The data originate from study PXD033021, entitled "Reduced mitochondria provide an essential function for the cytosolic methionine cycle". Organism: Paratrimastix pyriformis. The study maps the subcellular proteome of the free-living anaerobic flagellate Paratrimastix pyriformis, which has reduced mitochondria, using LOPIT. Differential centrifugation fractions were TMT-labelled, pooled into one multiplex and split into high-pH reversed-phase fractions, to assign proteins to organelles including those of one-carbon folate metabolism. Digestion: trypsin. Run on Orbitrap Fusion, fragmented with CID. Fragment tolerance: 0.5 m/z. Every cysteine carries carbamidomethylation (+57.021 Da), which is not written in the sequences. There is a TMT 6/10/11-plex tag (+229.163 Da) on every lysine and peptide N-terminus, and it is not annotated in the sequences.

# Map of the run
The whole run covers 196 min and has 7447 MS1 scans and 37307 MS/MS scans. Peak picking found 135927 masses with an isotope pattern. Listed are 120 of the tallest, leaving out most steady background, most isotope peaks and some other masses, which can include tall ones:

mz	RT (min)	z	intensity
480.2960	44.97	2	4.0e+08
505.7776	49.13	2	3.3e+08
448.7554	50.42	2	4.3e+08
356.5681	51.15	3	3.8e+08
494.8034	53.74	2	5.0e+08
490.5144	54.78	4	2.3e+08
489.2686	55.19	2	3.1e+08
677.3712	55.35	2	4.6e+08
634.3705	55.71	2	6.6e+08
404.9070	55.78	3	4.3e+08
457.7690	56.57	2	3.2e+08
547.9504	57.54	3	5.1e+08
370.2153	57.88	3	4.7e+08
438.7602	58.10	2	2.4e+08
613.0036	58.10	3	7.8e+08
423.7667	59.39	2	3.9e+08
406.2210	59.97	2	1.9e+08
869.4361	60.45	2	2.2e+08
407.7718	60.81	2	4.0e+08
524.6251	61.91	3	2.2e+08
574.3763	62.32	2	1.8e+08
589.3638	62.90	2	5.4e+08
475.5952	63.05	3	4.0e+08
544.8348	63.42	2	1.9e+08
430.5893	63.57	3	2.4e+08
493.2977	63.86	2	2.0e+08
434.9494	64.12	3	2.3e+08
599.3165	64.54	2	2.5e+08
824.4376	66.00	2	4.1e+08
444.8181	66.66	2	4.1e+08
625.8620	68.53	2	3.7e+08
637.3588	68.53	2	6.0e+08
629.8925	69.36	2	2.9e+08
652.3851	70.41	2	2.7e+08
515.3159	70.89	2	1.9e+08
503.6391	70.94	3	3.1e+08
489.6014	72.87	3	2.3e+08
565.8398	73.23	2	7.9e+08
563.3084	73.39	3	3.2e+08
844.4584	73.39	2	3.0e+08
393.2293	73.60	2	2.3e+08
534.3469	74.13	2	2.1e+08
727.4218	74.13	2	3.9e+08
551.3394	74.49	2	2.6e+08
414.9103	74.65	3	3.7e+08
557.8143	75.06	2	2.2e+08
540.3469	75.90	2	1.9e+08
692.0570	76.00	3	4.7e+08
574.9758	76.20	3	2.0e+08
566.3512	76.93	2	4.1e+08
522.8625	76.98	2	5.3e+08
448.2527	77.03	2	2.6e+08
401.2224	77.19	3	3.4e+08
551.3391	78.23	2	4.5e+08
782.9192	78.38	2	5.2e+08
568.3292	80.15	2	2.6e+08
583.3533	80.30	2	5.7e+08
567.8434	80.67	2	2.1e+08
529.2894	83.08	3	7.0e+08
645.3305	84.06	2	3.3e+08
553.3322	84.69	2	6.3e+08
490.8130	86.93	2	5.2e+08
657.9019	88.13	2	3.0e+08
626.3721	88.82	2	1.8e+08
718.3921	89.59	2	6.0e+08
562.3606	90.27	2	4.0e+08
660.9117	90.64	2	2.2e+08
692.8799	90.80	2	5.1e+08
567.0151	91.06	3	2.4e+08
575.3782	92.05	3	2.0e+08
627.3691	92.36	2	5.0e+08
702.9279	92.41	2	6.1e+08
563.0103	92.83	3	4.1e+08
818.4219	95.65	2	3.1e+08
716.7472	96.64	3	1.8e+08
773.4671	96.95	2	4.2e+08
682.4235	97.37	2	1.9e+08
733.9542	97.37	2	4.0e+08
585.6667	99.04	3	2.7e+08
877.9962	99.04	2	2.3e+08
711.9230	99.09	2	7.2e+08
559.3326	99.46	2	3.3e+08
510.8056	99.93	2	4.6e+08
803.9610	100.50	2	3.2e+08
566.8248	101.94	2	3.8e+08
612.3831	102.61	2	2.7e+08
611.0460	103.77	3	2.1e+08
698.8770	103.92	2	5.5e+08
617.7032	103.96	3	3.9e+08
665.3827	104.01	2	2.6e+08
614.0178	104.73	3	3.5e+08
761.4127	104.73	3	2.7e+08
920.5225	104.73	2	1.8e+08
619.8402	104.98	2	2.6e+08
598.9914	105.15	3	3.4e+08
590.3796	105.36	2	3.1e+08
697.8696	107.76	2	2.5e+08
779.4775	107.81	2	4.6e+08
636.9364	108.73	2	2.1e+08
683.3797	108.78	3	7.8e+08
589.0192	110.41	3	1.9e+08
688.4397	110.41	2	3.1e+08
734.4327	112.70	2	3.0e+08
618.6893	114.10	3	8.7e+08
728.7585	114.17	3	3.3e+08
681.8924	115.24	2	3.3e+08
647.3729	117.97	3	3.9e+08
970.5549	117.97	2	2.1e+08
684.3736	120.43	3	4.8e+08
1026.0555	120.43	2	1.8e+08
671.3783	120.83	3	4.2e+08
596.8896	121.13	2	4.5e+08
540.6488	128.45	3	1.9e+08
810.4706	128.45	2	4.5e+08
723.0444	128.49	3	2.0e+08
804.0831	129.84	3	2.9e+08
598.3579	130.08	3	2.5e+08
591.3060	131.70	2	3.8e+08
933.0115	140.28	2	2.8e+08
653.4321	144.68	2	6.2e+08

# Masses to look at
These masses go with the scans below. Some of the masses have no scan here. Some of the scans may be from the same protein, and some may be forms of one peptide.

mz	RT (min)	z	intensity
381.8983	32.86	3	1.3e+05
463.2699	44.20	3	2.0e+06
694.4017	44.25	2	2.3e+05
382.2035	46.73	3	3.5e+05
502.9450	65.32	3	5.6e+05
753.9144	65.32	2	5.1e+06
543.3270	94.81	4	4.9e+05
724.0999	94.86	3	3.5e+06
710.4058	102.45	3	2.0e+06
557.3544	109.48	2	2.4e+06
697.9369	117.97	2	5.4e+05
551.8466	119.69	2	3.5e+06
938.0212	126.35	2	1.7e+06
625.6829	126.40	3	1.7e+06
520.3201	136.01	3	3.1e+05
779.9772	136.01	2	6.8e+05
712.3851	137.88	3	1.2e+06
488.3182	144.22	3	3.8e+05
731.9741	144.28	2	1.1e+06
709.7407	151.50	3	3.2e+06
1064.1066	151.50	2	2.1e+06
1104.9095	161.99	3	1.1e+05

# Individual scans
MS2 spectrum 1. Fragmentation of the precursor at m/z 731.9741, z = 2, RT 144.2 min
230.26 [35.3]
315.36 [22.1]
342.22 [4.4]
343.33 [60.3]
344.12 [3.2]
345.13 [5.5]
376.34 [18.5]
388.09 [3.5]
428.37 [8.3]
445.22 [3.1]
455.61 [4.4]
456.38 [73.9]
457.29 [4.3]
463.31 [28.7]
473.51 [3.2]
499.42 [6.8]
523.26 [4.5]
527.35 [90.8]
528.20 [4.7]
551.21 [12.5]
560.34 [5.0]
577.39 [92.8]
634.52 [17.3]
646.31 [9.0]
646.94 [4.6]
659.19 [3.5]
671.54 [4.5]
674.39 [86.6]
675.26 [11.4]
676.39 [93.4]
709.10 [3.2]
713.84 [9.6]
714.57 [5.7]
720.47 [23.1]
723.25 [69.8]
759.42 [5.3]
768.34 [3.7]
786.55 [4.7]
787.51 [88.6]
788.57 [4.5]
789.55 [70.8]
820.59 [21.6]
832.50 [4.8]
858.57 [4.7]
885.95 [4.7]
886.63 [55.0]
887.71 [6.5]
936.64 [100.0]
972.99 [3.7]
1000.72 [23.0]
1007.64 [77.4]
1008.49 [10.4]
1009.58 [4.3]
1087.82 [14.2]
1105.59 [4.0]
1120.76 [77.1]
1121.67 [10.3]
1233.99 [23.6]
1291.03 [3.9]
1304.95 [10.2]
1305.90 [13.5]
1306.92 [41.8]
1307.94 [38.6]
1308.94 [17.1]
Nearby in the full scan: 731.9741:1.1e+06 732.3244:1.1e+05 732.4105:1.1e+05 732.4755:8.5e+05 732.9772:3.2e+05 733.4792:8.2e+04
Labelled peaks: 315.36 [a1] | 343.33 [b1] | 376.34 [y1] | 428.37 [a2] | 456.38 [b2] | 457.29 [b2 13C] | 463.31 [y2] | 499.42 [a3] | 527.35 [b3] | 528.20 [b3 13C] | 560.34 [y3-NH3] | 577.39 [y3] | 674.39 [b4] | 675.26 [b4 13C] | 676.39 [y4] | 723.25 [p-H2O 2+] | 787.51 [b5] | 788.57 [b5 13C] | 789.55 [y5] | 858.57 [a6] | 886.63 [b6] | 887.71 [b6 13C] | 936.64 [y6] | 1000.72 [b7] | 1007.64 [y7] | 1008.49 [y7 13C] | 1087.82 [b8] | 1120.76 [y8] | 1121.67 [y8 13C]
Likeliest peptide: LLAFLVNSK
Posterior probability: 0.99
Other contenders: none found

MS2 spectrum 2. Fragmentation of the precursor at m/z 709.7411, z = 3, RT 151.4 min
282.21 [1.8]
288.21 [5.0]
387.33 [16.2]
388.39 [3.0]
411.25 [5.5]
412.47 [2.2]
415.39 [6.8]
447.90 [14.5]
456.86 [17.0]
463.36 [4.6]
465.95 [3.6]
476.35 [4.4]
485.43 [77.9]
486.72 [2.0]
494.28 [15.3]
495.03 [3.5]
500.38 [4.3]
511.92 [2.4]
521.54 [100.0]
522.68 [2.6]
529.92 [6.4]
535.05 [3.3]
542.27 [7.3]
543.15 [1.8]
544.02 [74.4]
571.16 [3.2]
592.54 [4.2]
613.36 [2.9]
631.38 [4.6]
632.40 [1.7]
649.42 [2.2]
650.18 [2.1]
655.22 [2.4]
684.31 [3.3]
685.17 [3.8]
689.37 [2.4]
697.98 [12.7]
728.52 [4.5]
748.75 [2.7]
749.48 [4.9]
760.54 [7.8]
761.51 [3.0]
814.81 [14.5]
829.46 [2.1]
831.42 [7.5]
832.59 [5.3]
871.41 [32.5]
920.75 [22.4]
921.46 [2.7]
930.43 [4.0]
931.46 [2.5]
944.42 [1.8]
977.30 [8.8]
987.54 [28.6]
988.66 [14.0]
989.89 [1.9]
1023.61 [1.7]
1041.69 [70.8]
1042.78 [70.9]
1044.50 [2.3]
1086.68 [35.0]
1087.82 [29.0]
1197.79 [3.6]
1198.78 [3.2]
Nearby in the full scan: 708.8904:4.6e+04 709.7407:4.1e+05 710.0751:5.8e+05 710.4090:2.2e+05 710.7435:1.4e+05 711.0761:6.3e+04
Labelled peaks: 288.21 [y2] | 387.33 [y3] | 388.39 [y3 13C] | 494.28 [b8 2+] | 500.38 [y4] | 521.54 [y9 2+] | 544.02 [b9 2+] | 592.54 [b10 2+] | 631.38 [y5] | 632.40 [y5 13C] | 728.52 [b5] | 760.54 [y6] | 761.51 [y6 13C] | 814.81 [b14 2+] | 829.46 [b6] | 871.41 [b15 2+] | 920.75 [b16 2+] | 977.30 [b17 2+] | 987.54 [b8] | 988.66 [b8 13C] | 1041.69 [y9] | 1086.68 [b9] | 1087.82 [b9 13C] | 1197.79 [y11] | 1198.78 [y11 13C]
Likeliest peptide: QAIADTTGVPLAEMLVLR
Posterior probability: 0.99
Other contenders: none found

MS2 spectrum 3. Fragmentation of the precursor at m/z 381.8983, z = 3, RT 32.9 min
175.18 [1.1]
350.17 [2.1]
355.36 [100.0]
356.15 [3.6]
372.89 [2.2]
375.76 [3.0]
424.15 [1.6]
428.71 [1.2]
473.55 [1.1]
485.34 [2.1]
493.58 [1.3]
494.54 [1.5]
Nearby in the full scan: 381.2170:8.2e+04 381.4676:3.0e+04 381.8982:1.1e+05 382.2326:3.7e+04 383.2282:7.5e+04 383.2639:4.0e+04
Labelled peaks: 350.17 [b5 2+] | 485.34 [b8 2+]
Likeliest peptide: RPGSAASLR
Posterior probability: 0.70
Other contenders: other (0.30)

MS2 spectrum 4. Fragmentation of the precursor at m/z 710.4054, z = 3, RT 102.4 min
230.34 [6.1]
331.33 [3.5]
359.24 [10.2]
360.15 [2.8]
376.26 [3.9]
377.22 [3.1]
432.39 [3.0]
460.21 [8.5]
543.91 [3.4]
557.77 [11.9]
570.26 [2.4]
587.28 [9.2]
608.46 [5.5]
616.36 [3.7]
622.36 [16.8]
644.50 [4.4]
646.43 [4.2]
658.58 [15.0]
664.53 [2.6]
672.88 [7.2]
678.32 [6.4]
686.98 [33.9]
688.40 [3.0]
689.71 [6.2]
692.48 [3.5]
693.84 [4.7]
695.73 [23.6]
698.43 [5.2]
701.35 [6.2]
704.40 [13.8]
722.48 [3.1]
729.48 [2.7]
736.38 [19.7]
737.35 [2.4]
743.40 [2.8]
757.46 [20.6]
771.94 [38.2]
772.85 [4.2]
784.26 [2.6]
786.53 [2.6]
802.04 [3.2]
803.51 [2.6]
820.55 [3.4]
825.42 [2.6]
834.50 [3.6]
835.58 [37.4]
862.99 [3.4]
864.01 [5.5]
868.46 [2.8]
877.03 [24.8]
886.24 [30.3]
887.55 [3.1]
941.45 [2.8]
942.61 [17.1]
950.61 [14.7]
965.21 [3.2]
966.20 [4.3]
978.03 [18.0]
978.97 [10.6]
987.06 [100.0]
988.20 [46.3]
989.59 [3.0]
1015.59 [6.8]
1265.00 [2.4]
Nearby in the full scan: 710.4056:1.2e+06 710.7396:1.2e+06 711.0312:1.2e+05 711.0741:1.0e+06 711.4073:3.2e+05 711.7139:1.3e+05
Labelled peaks: 331.33 [a1] | 359.24 [b1] | 432.39 [a2] | 460.21 [b2] | 557.77 [b6 2+ or y13 3+] | 587.28 [y5] | 622.36 [b7 2+] | 644.50 [b4] | 658.58 [y6] | 686.98 [y10 2+ or b8 2+] | 704.40 [p-H2O 3+] | 736.38 [b9 2+] | 743.40 [y11 2+] | 757.46 [b5 or y7] | 771.94 [b10 2+] | 820.55 [b11 2+] | 835.58 [y13 2+] | 877.03 [b12 2+ or y14-H2O 2+] | 886.24 [y14 2+] | 942.61 [b13 2+] | 978.03 [b14 2+] | 1015.59 [y9]
Likeliest peptide: ETPSIKEEVAPLMAR
Posterior probability: 0.99
Other contenders: none found

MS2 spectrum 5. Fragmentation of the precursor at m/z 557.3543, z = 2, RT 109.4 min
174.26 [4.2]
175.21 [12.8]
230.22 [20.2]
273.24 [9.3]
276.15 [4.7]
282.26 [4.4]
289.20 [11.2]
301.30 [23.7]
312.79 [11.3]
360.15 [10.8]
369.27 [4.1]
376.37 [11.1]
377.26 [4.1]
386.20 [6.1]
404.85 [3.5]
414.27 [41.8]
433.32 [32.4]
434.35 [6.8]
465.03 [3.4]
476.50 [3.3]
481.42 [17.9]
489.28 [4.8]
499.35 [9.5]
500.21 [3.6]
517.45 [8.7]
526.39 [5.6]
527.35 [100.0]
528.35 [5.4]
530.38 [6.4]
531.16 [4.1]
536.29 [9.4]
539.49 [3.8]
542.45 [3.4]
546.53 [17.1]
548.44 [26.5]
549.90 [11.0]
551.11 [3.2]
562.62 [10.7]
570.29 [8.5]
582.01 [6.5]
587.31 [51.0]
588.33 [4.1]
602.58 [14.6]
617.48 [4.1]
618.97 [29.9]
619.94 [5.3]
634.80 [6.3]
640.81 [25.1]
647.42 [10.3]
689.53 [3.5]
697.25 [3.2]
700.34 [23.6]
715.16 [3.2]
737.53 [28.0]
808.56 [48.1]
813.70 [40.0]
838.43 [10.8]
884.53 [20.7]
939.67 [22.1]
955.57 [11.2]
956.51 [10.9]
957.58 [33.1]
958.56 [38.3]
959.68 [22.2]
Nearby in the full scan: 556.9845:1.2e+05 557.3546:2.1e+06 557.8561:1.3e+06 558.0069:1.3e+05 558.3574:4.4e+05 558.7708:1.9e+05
Labelled peaks: 175.21 [y1] | 273.24 [a1] | 289.20 [y2-NH3] | 301.30 [b1] | 360.15 [y3-NH3] | 386.20 [a2] | 414.27 [b2] | 499.35 [a3] | 527.35 [b3] | 528.35 [b3 13C] | 548.44 [p-H2O 2+] | 570.29 [y5-NH3] | 587.31 [y5] | 588.33 [y5 13C] | 700.34 [y6] | 737.53 [b5] | 808.56 [b6] | 813.70 [y7] | 939.67 [b7]
Likeliest peptide: ALIPLAMR
Posterior probability: 0.95
Other contenders: none found

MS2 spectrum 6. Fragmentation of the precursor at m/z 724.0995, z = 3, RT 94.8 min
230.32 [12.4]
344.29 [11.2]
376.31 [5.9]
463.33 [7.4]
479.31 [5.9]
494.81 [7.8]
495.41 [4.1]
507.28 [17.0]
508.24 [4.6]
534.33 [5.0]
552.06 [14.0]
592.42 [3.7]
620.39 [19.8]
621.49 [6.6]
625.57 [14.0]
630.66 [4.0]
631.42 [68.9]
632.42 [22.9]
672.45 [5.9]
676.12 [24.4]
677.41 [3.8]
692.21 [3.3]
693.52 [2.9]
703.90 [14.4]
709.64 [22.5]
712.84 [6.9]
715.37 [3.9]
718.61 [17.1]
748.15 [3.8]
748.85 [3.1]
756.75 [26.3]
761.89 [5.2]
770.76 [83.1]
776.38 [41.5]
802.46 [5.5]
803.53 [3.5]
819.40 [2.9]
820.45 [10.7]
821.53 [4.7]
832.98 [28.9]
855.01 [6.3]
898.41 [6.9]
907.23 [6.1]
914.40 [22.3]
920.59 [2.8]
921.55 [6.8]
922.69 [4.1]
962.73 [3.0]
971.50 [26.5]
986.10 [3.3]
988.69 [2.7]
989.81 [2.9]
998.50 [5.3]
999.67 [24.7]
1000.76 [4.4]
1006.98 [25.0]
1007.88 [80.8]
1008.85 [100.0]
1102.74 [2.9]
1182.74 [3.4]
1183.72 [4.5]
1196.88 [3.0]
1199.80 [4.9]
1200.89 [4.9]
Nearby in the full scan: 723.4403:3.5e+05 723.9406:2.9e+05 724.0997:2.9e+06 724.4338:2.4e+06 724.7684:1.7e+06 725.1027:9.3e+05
Labelled peaks: 344.29 [b1] | 376.31 [y1] | 463.33 [y2] | 479.31 [a2] | 494.81 [y5 2+] | 507.28 [b2] | 508.24 [b2 13C] | 534.33 [y3] | 552.06 [y6 2+] | 592.42 [a3] | 620.39 [b3] | 621.49 [b3 13C] | 625.57 [y7 2+] | 631.42 [y4] | 632.42 [y4 13C] | 676.12 [y8 2+] | 770.76 [b9 2+] | 776.38 [y10 2+] | 802.46 [b5-H2O] | 820.45 [b5] | 821.53 [b5 13C] | 832.98 [y11 2+] | 914.40 [y12 2+] | 921.55 [b6] | 922.69 [b6 13C] | 988.69 [y5] | 1102.74 [y6] | 1182.74 [b8]
Likeliest peptide: NYITVTFNKPASK
Posterior probability: 0.99
Other contenders: none found

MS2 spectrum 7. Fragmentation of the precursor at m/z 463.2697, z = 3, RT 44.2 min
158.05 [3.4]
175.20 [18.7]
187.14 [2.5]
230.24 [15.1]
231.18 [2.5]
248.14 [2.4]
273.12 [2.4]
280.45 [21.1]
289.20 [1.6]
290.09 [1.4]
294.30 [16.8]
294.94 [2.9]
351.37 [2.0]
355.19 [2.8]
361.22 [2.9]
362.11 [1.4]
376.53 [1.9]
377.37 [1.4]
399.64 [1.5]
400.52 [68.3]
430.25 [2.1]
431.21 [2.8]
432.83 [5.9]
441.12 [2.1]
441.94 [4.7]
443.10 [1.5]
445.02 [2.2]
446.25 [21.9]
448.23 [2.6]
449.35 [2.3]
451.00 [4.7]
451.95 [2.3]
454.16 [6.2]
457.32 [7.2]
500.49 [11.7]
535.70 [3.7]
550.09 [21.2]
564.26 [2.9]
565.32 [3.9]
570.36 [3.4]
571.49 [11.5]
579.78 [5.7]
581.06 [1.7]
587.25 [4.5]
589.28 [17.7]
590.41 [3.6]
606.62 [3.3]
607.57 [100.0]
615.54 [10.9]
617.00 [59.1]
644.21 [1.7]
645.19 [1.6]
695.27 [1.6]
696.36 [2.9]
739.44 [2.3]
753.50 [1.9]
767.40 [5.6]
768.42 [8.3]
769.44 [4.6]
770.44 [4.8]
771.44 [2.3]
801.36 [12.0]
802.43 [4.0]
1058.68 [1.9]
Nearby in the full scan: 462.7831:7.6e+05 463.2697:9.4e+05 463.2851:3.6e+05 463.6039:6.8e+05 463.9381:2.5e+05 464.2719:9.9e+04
Labelled peaks: 158.05 [y1-NH3] | 175.20 [y1] | 273.12 [y2-NH3] | 294.30 [b1 2+] | 400.52 [b3 2+] | 500.49 [b5 2+] | 550.09 [b6 2+] | 589.28 [y5] | 590.41 [y5 13C] | 607.57 [b7 2+] | 801.36 [y7] | 802.43 [y7 13C]
Likeliest peptide: KPDEAVDR
Posterior probability: 0.85
Other contenders: other (0.15)

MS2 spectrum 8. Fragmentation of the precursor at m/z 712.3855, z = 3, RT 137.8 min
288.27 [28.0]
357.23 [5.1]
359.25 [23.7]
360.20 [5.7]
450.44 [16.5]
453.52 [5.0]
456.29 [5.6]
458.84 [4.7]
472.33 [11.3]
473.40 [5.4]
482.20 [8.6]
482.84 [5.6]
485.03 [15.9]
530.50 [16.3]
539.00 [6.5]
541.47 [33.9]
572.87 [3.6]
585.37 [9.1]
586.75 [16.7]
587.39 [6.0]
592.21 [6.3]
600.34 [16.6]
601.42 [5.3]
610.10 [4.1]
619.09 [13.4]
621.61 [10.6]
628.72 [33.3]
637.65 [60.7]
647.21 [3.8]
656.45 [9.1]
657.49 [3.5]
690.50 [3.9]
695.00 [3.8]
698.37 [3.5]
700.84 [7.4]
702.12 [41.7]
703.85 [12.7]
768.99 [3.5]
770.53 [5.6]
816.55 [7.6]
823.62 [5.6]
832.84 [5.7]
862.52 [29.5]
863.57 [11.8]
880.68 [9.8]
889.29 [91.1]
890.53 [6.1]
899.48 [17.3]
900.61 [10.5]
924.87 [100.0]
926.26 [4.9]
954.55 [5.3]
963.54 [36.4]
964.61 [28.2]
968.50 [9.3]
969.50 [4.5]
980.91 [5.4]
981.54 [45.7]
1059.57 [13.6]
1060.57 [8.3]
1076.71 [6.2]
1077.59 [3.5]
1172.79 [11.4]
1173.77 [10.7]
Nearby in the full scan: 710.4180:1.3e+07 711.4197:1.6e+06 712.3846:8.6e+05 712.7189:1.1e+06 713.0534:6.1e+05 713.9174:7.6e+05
Labelled peaks: nothing assigned
Likeliest peptide: no peptide assigned

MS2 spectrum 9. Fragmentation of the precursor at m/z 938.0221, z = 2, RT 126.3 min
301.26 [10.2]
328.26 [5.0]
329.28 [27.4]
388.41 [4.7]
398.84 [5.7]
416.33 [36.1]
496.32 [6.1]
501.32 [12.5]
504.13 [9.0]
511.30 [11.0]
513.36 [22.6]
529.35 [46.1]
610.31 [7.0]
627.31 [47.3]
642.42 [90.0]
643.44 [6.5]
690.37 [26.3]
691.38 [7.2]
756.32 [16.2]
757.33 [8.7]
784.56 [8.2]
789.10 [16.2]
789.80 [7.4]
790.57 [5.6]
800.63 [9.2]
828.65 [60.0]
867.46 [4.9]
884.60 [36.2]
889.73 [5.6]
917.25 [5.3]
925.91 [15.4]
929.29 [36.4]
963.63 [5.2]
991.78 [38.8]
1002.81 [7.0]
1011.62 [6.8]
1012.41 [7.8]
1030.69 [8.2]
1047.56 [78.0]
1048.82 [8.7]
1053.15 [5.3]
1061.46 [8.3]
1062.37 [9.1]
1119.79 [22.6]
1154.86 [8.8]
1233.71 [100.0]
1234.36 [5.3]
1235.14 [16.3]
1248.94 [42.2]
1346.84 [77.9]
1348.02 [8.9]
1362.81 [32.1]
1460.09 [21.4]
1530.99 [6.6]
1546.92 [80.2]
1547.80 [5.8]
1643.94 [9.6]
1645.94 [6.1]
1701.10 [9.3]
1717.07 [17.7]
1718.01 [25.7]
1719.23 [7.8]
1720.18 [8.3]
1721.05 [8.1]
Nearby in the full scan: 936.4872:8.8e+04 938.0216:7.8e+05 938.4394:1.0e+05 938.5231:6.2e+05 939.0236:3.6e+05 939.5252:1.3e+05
Labelled peaks: 301.26 [a1] | 328.26 [y3-NH3] | 329.28 [b1] | 388.41 [a2] | 416.33 [y4 or b2] | 496.32 [y5-NH3] | 501.32 [a3] | 511.30 [b3-H2O] | 513.36 [y5] | 529.35 [b3] | 610.31 [y6-NH3] | 627.31 [y6] | 642.42 [b4] | 643.44 [b4 13C] | 756.32 [y7] | 757.33 [y7 13C] | 800.63 [a5] | 828.65 [b5] | 867.46 [y8-NH3] | 884.60 [y8] | 929.29 [p-H2O 2+] | 963.63 [a6] | 991.78 [b6] | 1030.69 [y9-NH3] | 1047.56 [y9] | 1119.79 [b7] | 1233.71 [y10] | 1248.94 [b8] | 1346.84 [y11] | 1348.02 [y11 13C] | 1362.81 [b9] | 1460.09 [y12 or b10] | 1530.99 [b11] | 1546.92 [y13] | 1547.80 [y13 13C] | 1643.94 [b12] | 1701.10 [b13]
Likeliest peptide: VSILWYQENPAIGR
Posterior probability: 0.99
Other contenders: none found

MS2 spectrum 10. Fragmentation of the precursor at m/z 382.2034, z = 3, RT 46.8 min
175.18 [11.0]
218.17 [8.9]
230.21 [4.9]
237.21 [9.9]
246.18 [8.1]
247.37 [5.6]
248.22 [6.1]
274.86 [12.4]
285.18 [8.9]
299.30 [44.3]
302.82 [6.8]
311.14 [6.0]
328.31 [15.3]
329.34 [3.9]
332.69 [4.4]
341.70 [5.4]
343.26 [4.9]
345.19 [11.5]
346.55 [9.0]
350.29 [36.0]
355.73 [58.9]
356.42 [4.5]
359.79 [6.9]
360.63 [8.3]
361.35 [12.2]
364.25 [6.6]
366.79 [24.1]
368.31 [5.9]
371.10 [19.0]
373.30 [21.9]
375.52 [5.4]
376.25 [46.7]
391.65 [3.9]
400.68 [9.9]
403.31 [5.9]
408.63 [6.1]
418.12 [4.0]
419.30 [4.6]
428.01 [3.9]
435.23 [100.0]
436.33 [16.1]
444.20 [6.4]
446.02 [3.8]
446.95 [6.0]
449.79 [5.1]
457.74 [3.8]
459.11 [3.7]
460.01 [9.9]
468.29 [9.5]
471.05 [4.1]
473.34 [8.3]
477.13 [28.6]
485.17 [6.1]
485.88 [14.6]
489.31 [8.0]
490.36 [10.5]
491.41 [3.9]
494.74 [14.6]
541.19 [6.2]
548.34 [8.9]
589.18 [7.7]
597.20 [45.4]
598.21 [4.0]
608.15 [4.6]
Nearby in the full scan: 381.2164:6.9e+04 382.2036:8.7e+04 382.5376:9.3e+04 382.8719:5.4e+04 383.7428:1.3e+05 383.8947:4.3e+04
Labelled peaks: 175.18 [y1] | 218.17 [y3 2+] | 274.86 [y4 2+] | 299.30 [b3 2+] | 343.26 [y5 2+] | 345.19 [b1] | 355.73 [b4 2+] | 376.25 [p-H2O 3+] | 400.68 [y6 2+] | 435.23 [y3] | 436.33 [y3 13C] | 485.88 [b6 2+] | 548.34 [y4] | 597.20 [b3] | 598.21 [b3 13C]
Likeliest peptide: DDHIPYR
Posterior probability: 0.98
Other contenders: none found

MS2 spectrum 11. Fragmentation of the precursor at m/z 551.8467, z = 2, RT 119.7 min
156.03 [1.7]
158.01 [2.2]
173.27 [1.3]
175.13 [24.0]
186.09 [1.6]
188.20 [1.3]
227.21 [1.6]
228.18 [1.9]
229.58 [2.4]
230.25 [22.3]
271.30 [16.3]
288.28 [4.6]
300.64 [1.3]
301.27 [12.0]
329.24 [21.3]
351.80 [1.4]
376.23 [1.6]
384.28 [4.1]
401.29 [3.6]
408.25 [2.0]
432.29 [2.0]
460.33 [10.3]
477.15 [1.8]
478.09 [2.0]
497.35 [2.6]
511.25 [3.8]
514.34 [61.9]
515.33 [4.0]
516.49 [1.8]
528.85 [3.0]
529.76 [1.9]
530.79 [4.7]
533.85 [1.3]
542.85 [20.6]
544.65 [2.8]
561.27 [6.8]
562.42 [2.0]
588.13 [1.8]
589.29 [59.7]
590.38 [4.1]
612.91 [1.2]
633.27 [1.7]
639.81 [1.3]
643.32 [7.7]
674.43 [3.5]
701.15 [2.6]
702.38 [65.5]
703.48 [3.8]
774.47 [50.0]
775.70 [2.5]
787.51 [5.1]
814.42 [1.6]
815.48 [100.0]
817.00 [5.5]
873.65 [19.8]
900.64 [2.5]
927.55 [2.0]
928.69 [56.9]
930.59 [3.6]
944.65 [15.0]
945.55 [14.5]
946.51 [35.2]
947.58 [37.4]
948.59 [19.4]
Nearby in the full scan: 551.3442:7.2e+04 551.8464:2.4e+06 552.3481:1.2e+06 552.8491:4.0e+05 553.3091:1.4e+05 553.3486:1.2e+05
Labelled peaks: 158.01 [y1-NH3] | 175.13 [y1] | 288.28 [y2] | 301.27 [a1] | 329.24 [b1] | 384.28 [y3-NH3] | 401.29 [y3] | 460.33 [b2] | 497.35 [y4-NH3] | 514.34 [y4] | 515.33 [y4 13C] | 542.85 [p-H2O 2+] | 561.27 [a3] | 589.29 [b3] | 590.38 [b3 13C] | 643.32 [y5] | 674.43 [a4] | 702.38 [b4] | 703.48 [b4 13C] | 774.47 [y6] | 787.51 [a5] | 815.48 [b5] | 900.64 [a6] | 928.69 [b6]
Likeliest peptide: VMELILR
Posterior probability: 0.99
Other contenders: none found

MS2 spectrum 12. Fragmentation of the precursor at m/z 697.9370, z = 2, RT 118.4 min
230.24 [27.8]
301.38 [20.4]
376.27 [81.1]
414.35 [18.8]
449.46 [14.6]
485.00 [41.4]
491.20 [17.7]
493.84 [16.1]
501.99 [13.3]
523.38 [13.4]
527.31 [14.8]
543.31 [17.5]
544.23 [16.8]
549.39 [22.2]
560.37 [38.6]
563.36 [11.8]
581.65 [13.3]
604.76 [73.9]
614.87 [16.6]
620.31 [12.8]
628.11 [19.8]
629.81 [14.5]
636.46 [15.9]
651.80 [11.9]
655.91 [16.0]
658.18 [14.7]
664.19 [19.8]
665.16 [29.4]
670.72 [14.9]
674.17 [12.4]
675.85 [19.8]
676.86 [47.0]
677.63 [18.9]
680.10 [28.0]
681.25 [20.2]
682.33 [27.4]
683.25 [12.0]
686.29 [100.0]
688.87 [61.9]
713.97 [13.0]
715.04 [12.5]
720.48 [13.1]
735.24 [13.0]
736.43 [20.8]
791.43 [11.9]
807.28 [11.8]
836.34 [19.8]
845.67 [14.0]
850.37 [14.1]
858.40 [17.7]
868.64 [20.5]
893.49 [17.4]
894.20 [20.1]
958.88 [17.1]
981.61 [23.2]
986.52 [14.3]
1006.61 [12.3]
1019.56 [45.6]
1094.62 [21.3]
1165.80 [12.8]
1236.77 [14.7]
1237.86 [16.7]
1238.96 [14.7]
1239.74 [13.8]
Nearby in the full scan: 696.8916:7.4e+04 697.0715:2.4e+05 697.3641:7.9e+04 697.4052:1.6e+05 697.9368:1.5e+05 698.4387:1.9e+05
Labelled peaks: 301.38 [b1] | 376.27 [y1] | 414.35 [b2] | 491.20 [y2] | 527.31 [b3] | 688.87 [p-H2O 2+] | 791.43 [b5] | 868.64 [y5] | 981.61 [y6] | 1019.56 [b7] | 1094.62 [y7]
Likeliest peptide: AILTYLDK
Posterior probability: 0.99
Other contenders: none found

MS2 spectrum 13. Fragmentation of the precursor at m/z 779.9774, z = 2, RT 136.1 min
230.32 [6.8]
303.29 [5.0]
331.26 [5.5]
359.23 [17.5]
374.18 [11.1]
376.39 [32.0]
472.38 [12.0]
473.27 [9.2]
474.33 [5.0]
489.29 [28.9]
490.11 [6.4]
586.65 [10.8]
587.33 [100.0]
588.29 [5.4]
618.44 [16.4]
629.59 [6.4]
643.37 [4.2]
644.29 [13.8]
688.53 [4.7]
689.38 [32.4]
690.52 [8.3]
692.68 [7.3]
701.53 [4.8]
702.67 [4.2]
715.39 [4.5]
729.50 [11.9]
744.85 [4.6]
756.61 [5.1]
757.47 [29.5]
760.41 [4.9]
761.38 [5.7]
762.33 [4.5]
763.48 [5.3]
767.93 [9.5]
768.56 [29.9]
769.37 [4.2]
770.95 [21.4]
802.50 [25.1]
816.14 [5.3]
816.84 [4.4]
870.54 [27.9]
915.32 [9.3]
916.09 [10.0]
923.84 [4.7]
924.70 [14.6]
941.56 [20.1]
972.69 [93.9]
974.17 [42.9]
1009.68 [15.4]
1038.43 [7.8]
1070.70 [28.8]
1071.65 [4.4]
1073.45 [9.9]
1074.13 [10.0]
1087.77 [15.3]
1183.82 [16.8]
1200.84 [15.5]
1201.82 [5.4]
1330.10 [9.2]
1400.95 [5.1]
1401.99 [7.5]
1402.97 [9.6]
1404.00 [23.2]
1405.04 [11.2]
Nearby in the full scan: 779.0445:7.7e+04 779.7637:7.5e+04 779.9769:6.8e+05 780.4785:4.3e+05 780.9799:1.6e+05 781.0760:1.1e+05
Labelled peaks: 331.26 [a1] | 359.23 [b1] | 376.39 [y1] | 472.38 [b2] | 489.29 [y2] | 490.11 [y2 13C] | 587.33 [b3] | 588.29 [b3 13C] | 618.44 [y3] | 644.29 [b4] | 689.38 [y4] | 690.52 [y4 13C] | 729.50 [a5] | 757.47 [b5] | 770.95 [p-H2O 2+] | 802.50 [y5] | 870.54 [b6] | 924.70 [b7-NH3] | 941.56 [b7] | 972.69 [y7] | 1070.70 [b8] | 1071.65 [b8 13C] | 1087.77 [y8] | 1183.82 [b9 or y9-NH3] | 1200.84 [y9] | 1201.82 [y9 13C]
Likeliest peptide: ELN(deam)GLLAEIK
Posterior probability: 0.99
Other contenders: none found

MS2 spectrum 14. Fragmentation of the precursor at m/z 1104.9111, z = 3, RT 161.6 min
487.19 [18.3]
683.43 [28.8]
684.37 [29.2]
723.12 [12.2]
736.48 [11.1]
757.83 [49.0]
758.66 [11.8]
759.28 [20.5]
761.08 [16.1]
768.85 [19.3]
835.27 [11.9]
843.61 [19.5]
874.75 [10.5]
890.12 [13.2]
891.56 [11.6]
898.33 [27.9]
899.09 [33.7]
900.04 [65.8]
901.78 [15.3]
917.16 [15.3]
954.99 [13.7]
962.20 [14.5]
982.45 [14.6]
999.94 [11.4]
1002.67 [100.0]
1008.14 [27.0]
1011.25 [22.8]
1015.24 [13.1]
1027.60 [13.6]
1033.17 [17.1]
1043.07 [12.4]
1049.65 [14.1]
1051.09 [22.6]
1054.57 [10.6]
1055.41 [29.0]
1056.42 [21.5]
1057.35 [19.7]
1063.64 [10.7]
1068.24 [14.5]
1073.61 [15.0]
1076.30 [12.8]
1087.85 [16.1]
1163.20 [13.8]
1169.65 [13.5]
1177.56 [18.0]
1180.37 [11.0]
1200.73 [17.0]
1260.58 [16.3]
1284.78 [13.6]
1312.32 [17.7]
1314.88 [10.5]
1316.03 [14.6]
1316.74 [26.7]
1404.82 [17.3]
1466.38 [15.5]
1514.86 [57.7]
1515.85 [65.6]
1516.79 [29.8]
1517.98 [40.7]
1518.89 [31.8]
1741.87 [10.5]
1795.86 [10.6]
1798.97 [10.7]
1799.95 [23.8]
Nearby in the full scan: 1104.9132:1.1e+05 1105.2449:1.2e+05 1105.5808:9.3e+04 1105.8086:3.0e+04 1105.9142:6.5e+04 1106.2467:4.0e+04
Labelled peaks: 487.19 [b3] | 683.43 [b5] | 757.83 [y14 2+] | 843.61 [b15 2+] | 900.04 [b16 2+] | 954.99 [y18 2+] | 1063.64 [b9] | 1068.24 [y20-H2O 2+] | 1316.03 [y25 2+] | 1404.82 [b12] | 1514.86 [y14] | 1515.85 [y14 13C] | 1517.98 [b13] | 1518.89 [b13 13C] | 1795.86 [y17] | 1798.97 [b16]
Likeliest peptide: ASVPVPPDAPEDLPALPPLAAACLEACVSR
Posterior probability: 0.60
Other contenders: other (0.40)

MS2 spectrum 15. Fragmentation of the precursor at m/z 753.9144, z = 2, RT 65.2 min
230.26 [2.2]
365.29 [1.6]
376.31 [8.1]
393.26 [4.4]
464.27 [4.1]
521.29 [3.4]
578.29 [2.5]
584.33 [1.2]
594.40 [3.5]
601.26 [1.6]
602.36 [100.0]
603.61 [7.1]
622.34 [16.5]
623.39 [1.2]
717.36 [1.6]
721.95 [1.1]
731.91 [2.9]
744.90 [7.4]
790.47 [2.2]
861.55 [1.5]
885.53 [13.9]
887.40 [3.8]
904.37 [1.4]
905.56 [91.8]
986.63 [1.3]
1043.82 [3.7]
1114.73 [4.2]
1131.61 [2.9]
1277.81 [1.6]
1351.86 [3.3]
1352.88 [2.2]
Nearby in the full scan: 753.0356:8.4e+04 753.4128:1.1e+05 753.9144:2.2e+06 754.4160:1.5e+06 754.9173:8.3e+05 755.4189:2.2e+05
Labelled peaks: 365.29 [a1] | 376.31 [y1] | 393.26 [b1] | 464.27 [b2] | 521.29 [b3] | 594.40 [a4] | 602.36 [y3] | 622.34 [b4] | 623.39 [b4 13C] | 717.36 [y4] | 744.90 [p-H2O 2+] | 790.47 [b6] | 885.53 [y6] | 887.40 [b7-H2O] | 905.56 [b7] | 1114.73 [y9] | 1131.61 [b9]
Likeliest peptide: YAGTPADPEK
Posterior probability: 0.99
Other contenders: none found

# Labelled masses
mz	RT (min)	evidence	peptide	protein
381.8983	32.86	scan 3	RPGSAASLR (uncertain)	PPM-type phosphatase domain-containing protein (A0ABQ8UP15), if the peptide is right
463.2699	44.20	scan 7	KPDEAVDR	VWFA domain-containing protein (A0ABQ8UMG1)
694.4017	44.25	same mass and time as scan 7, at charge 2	KPDEAVDR	VWFA domain-containing protein (A0ABQ8UMG1)
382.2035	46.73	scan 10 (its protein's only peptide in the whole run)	DDHIPYR	Kinesin protein (A0ABQ8USS8) (rests on one peptide)
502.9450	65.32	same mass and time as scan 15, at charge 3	YAGTPADPEK	VWFA domain-containing protein (A0ABQ8UMG1)
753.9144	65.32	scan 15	YAGTPADPEK	VWFA domain-containing protein (A0ABQ8UMG1)
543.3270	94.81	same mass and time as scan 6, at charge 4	NYITVTFNKPASK	Ubiquitin carboxyl-terminal hydrolase 47 C-terminal domain-containing protein (A0ABQ8UQB4)
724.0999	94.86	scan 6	NYITVTFNKPASK	Ubiquitin carboxyl-terminal hydrolase 47 C-terminal domain-containing protein (A0ABQ8UQB4)
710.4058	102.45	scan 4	ETPSIKEEVAPLMAR	VWFA domain-containing protein (A0ABQ8UMG1)
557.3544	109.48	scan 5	ALIPLAMR	Oligoendopeptidase F (A0ABQ8UG04)
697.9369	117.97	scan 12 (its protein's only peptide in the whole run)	AILTYLDK	Phosphoenolpyruvate synthase (A0ABQ8UQS6) (rests on one peptide)
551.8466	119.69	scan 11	VMELILR	Oligoendopeptidase F (A0ABQ8UG04)
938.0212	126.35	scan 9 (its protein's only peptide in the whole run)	VSILWYQENPAIGR	Uncharacterized protein (A0ABQ8UEH8) (rests on one peptide)
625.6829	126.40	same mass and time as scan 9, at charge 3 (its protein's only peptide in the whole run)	VSILWYQENPAIGR	Uncharacterized protein (A0ABQ8UEH8) (rests on one peptide)
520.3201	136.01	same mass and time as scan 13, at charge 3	ELN(deam)GLLAEIK	VWFA domain-containing protein (A0ABQ8UMG1)
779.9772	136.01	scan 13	ELN(deam)GLLAEIK	VWFA domain-containing protein (A0ABQ8UMG1)
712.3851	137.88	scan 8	unassigned	-
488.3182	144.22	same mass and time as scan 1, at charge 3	LLAFLVNSK	Oligoendopeptidase F (A0ABQ8UG04)
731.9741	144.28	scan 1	LLAFLVNSK	Oligoendopeptidase F (A0ABQ8UG04)
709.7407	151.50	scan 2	QAIADTTGVPLAEMLVLR	Ubiquitin carboxyl-terminal hydrolase 47 C-terminal domain-containing protein (A0ABQ8UQB4)
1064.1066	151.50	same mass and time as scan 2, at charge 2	QAIADTTGVPLAEMLVLR	Ubiquitin carboxyl-terminal hydrolase 47 C-terminal domain-containing protein (A0ABQ8UQB4)
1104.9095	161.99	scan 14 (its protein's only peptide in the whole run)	ASVPVPPDAPEDLPALPPLAAACLEACVSR (uncertain)	Uncharacterized protein (A0ABQ8UBM2), if the peptide is right (rests on one peptide)

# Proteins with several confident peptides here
- Scans 1, 5 and 11: 3 peptides of Oligoendopeptidase F (PAPYR_8097, A0ABQ8UG04). These scans cover residues 8-15, 137-143 and 442-450 of its 629 residues.
- Scans 2 and 6: 2 peptides of Ubiquitin carboxyl-terminal hydrolase 47 C-terminal domain-containing protein (PAPYR_2407, A0ABQ8UQB4). These scans cover residues 23-40 and 93-105 of its 529 residues.
- Scans 4, 7, 13 and 15: 4 peptides of VWFA domain-containing protein (PAPYR_6482, A0ABQ8UMG1). These scans cover residues 5-12, 369-378, 442-451 and 623-637 of its 656 residues.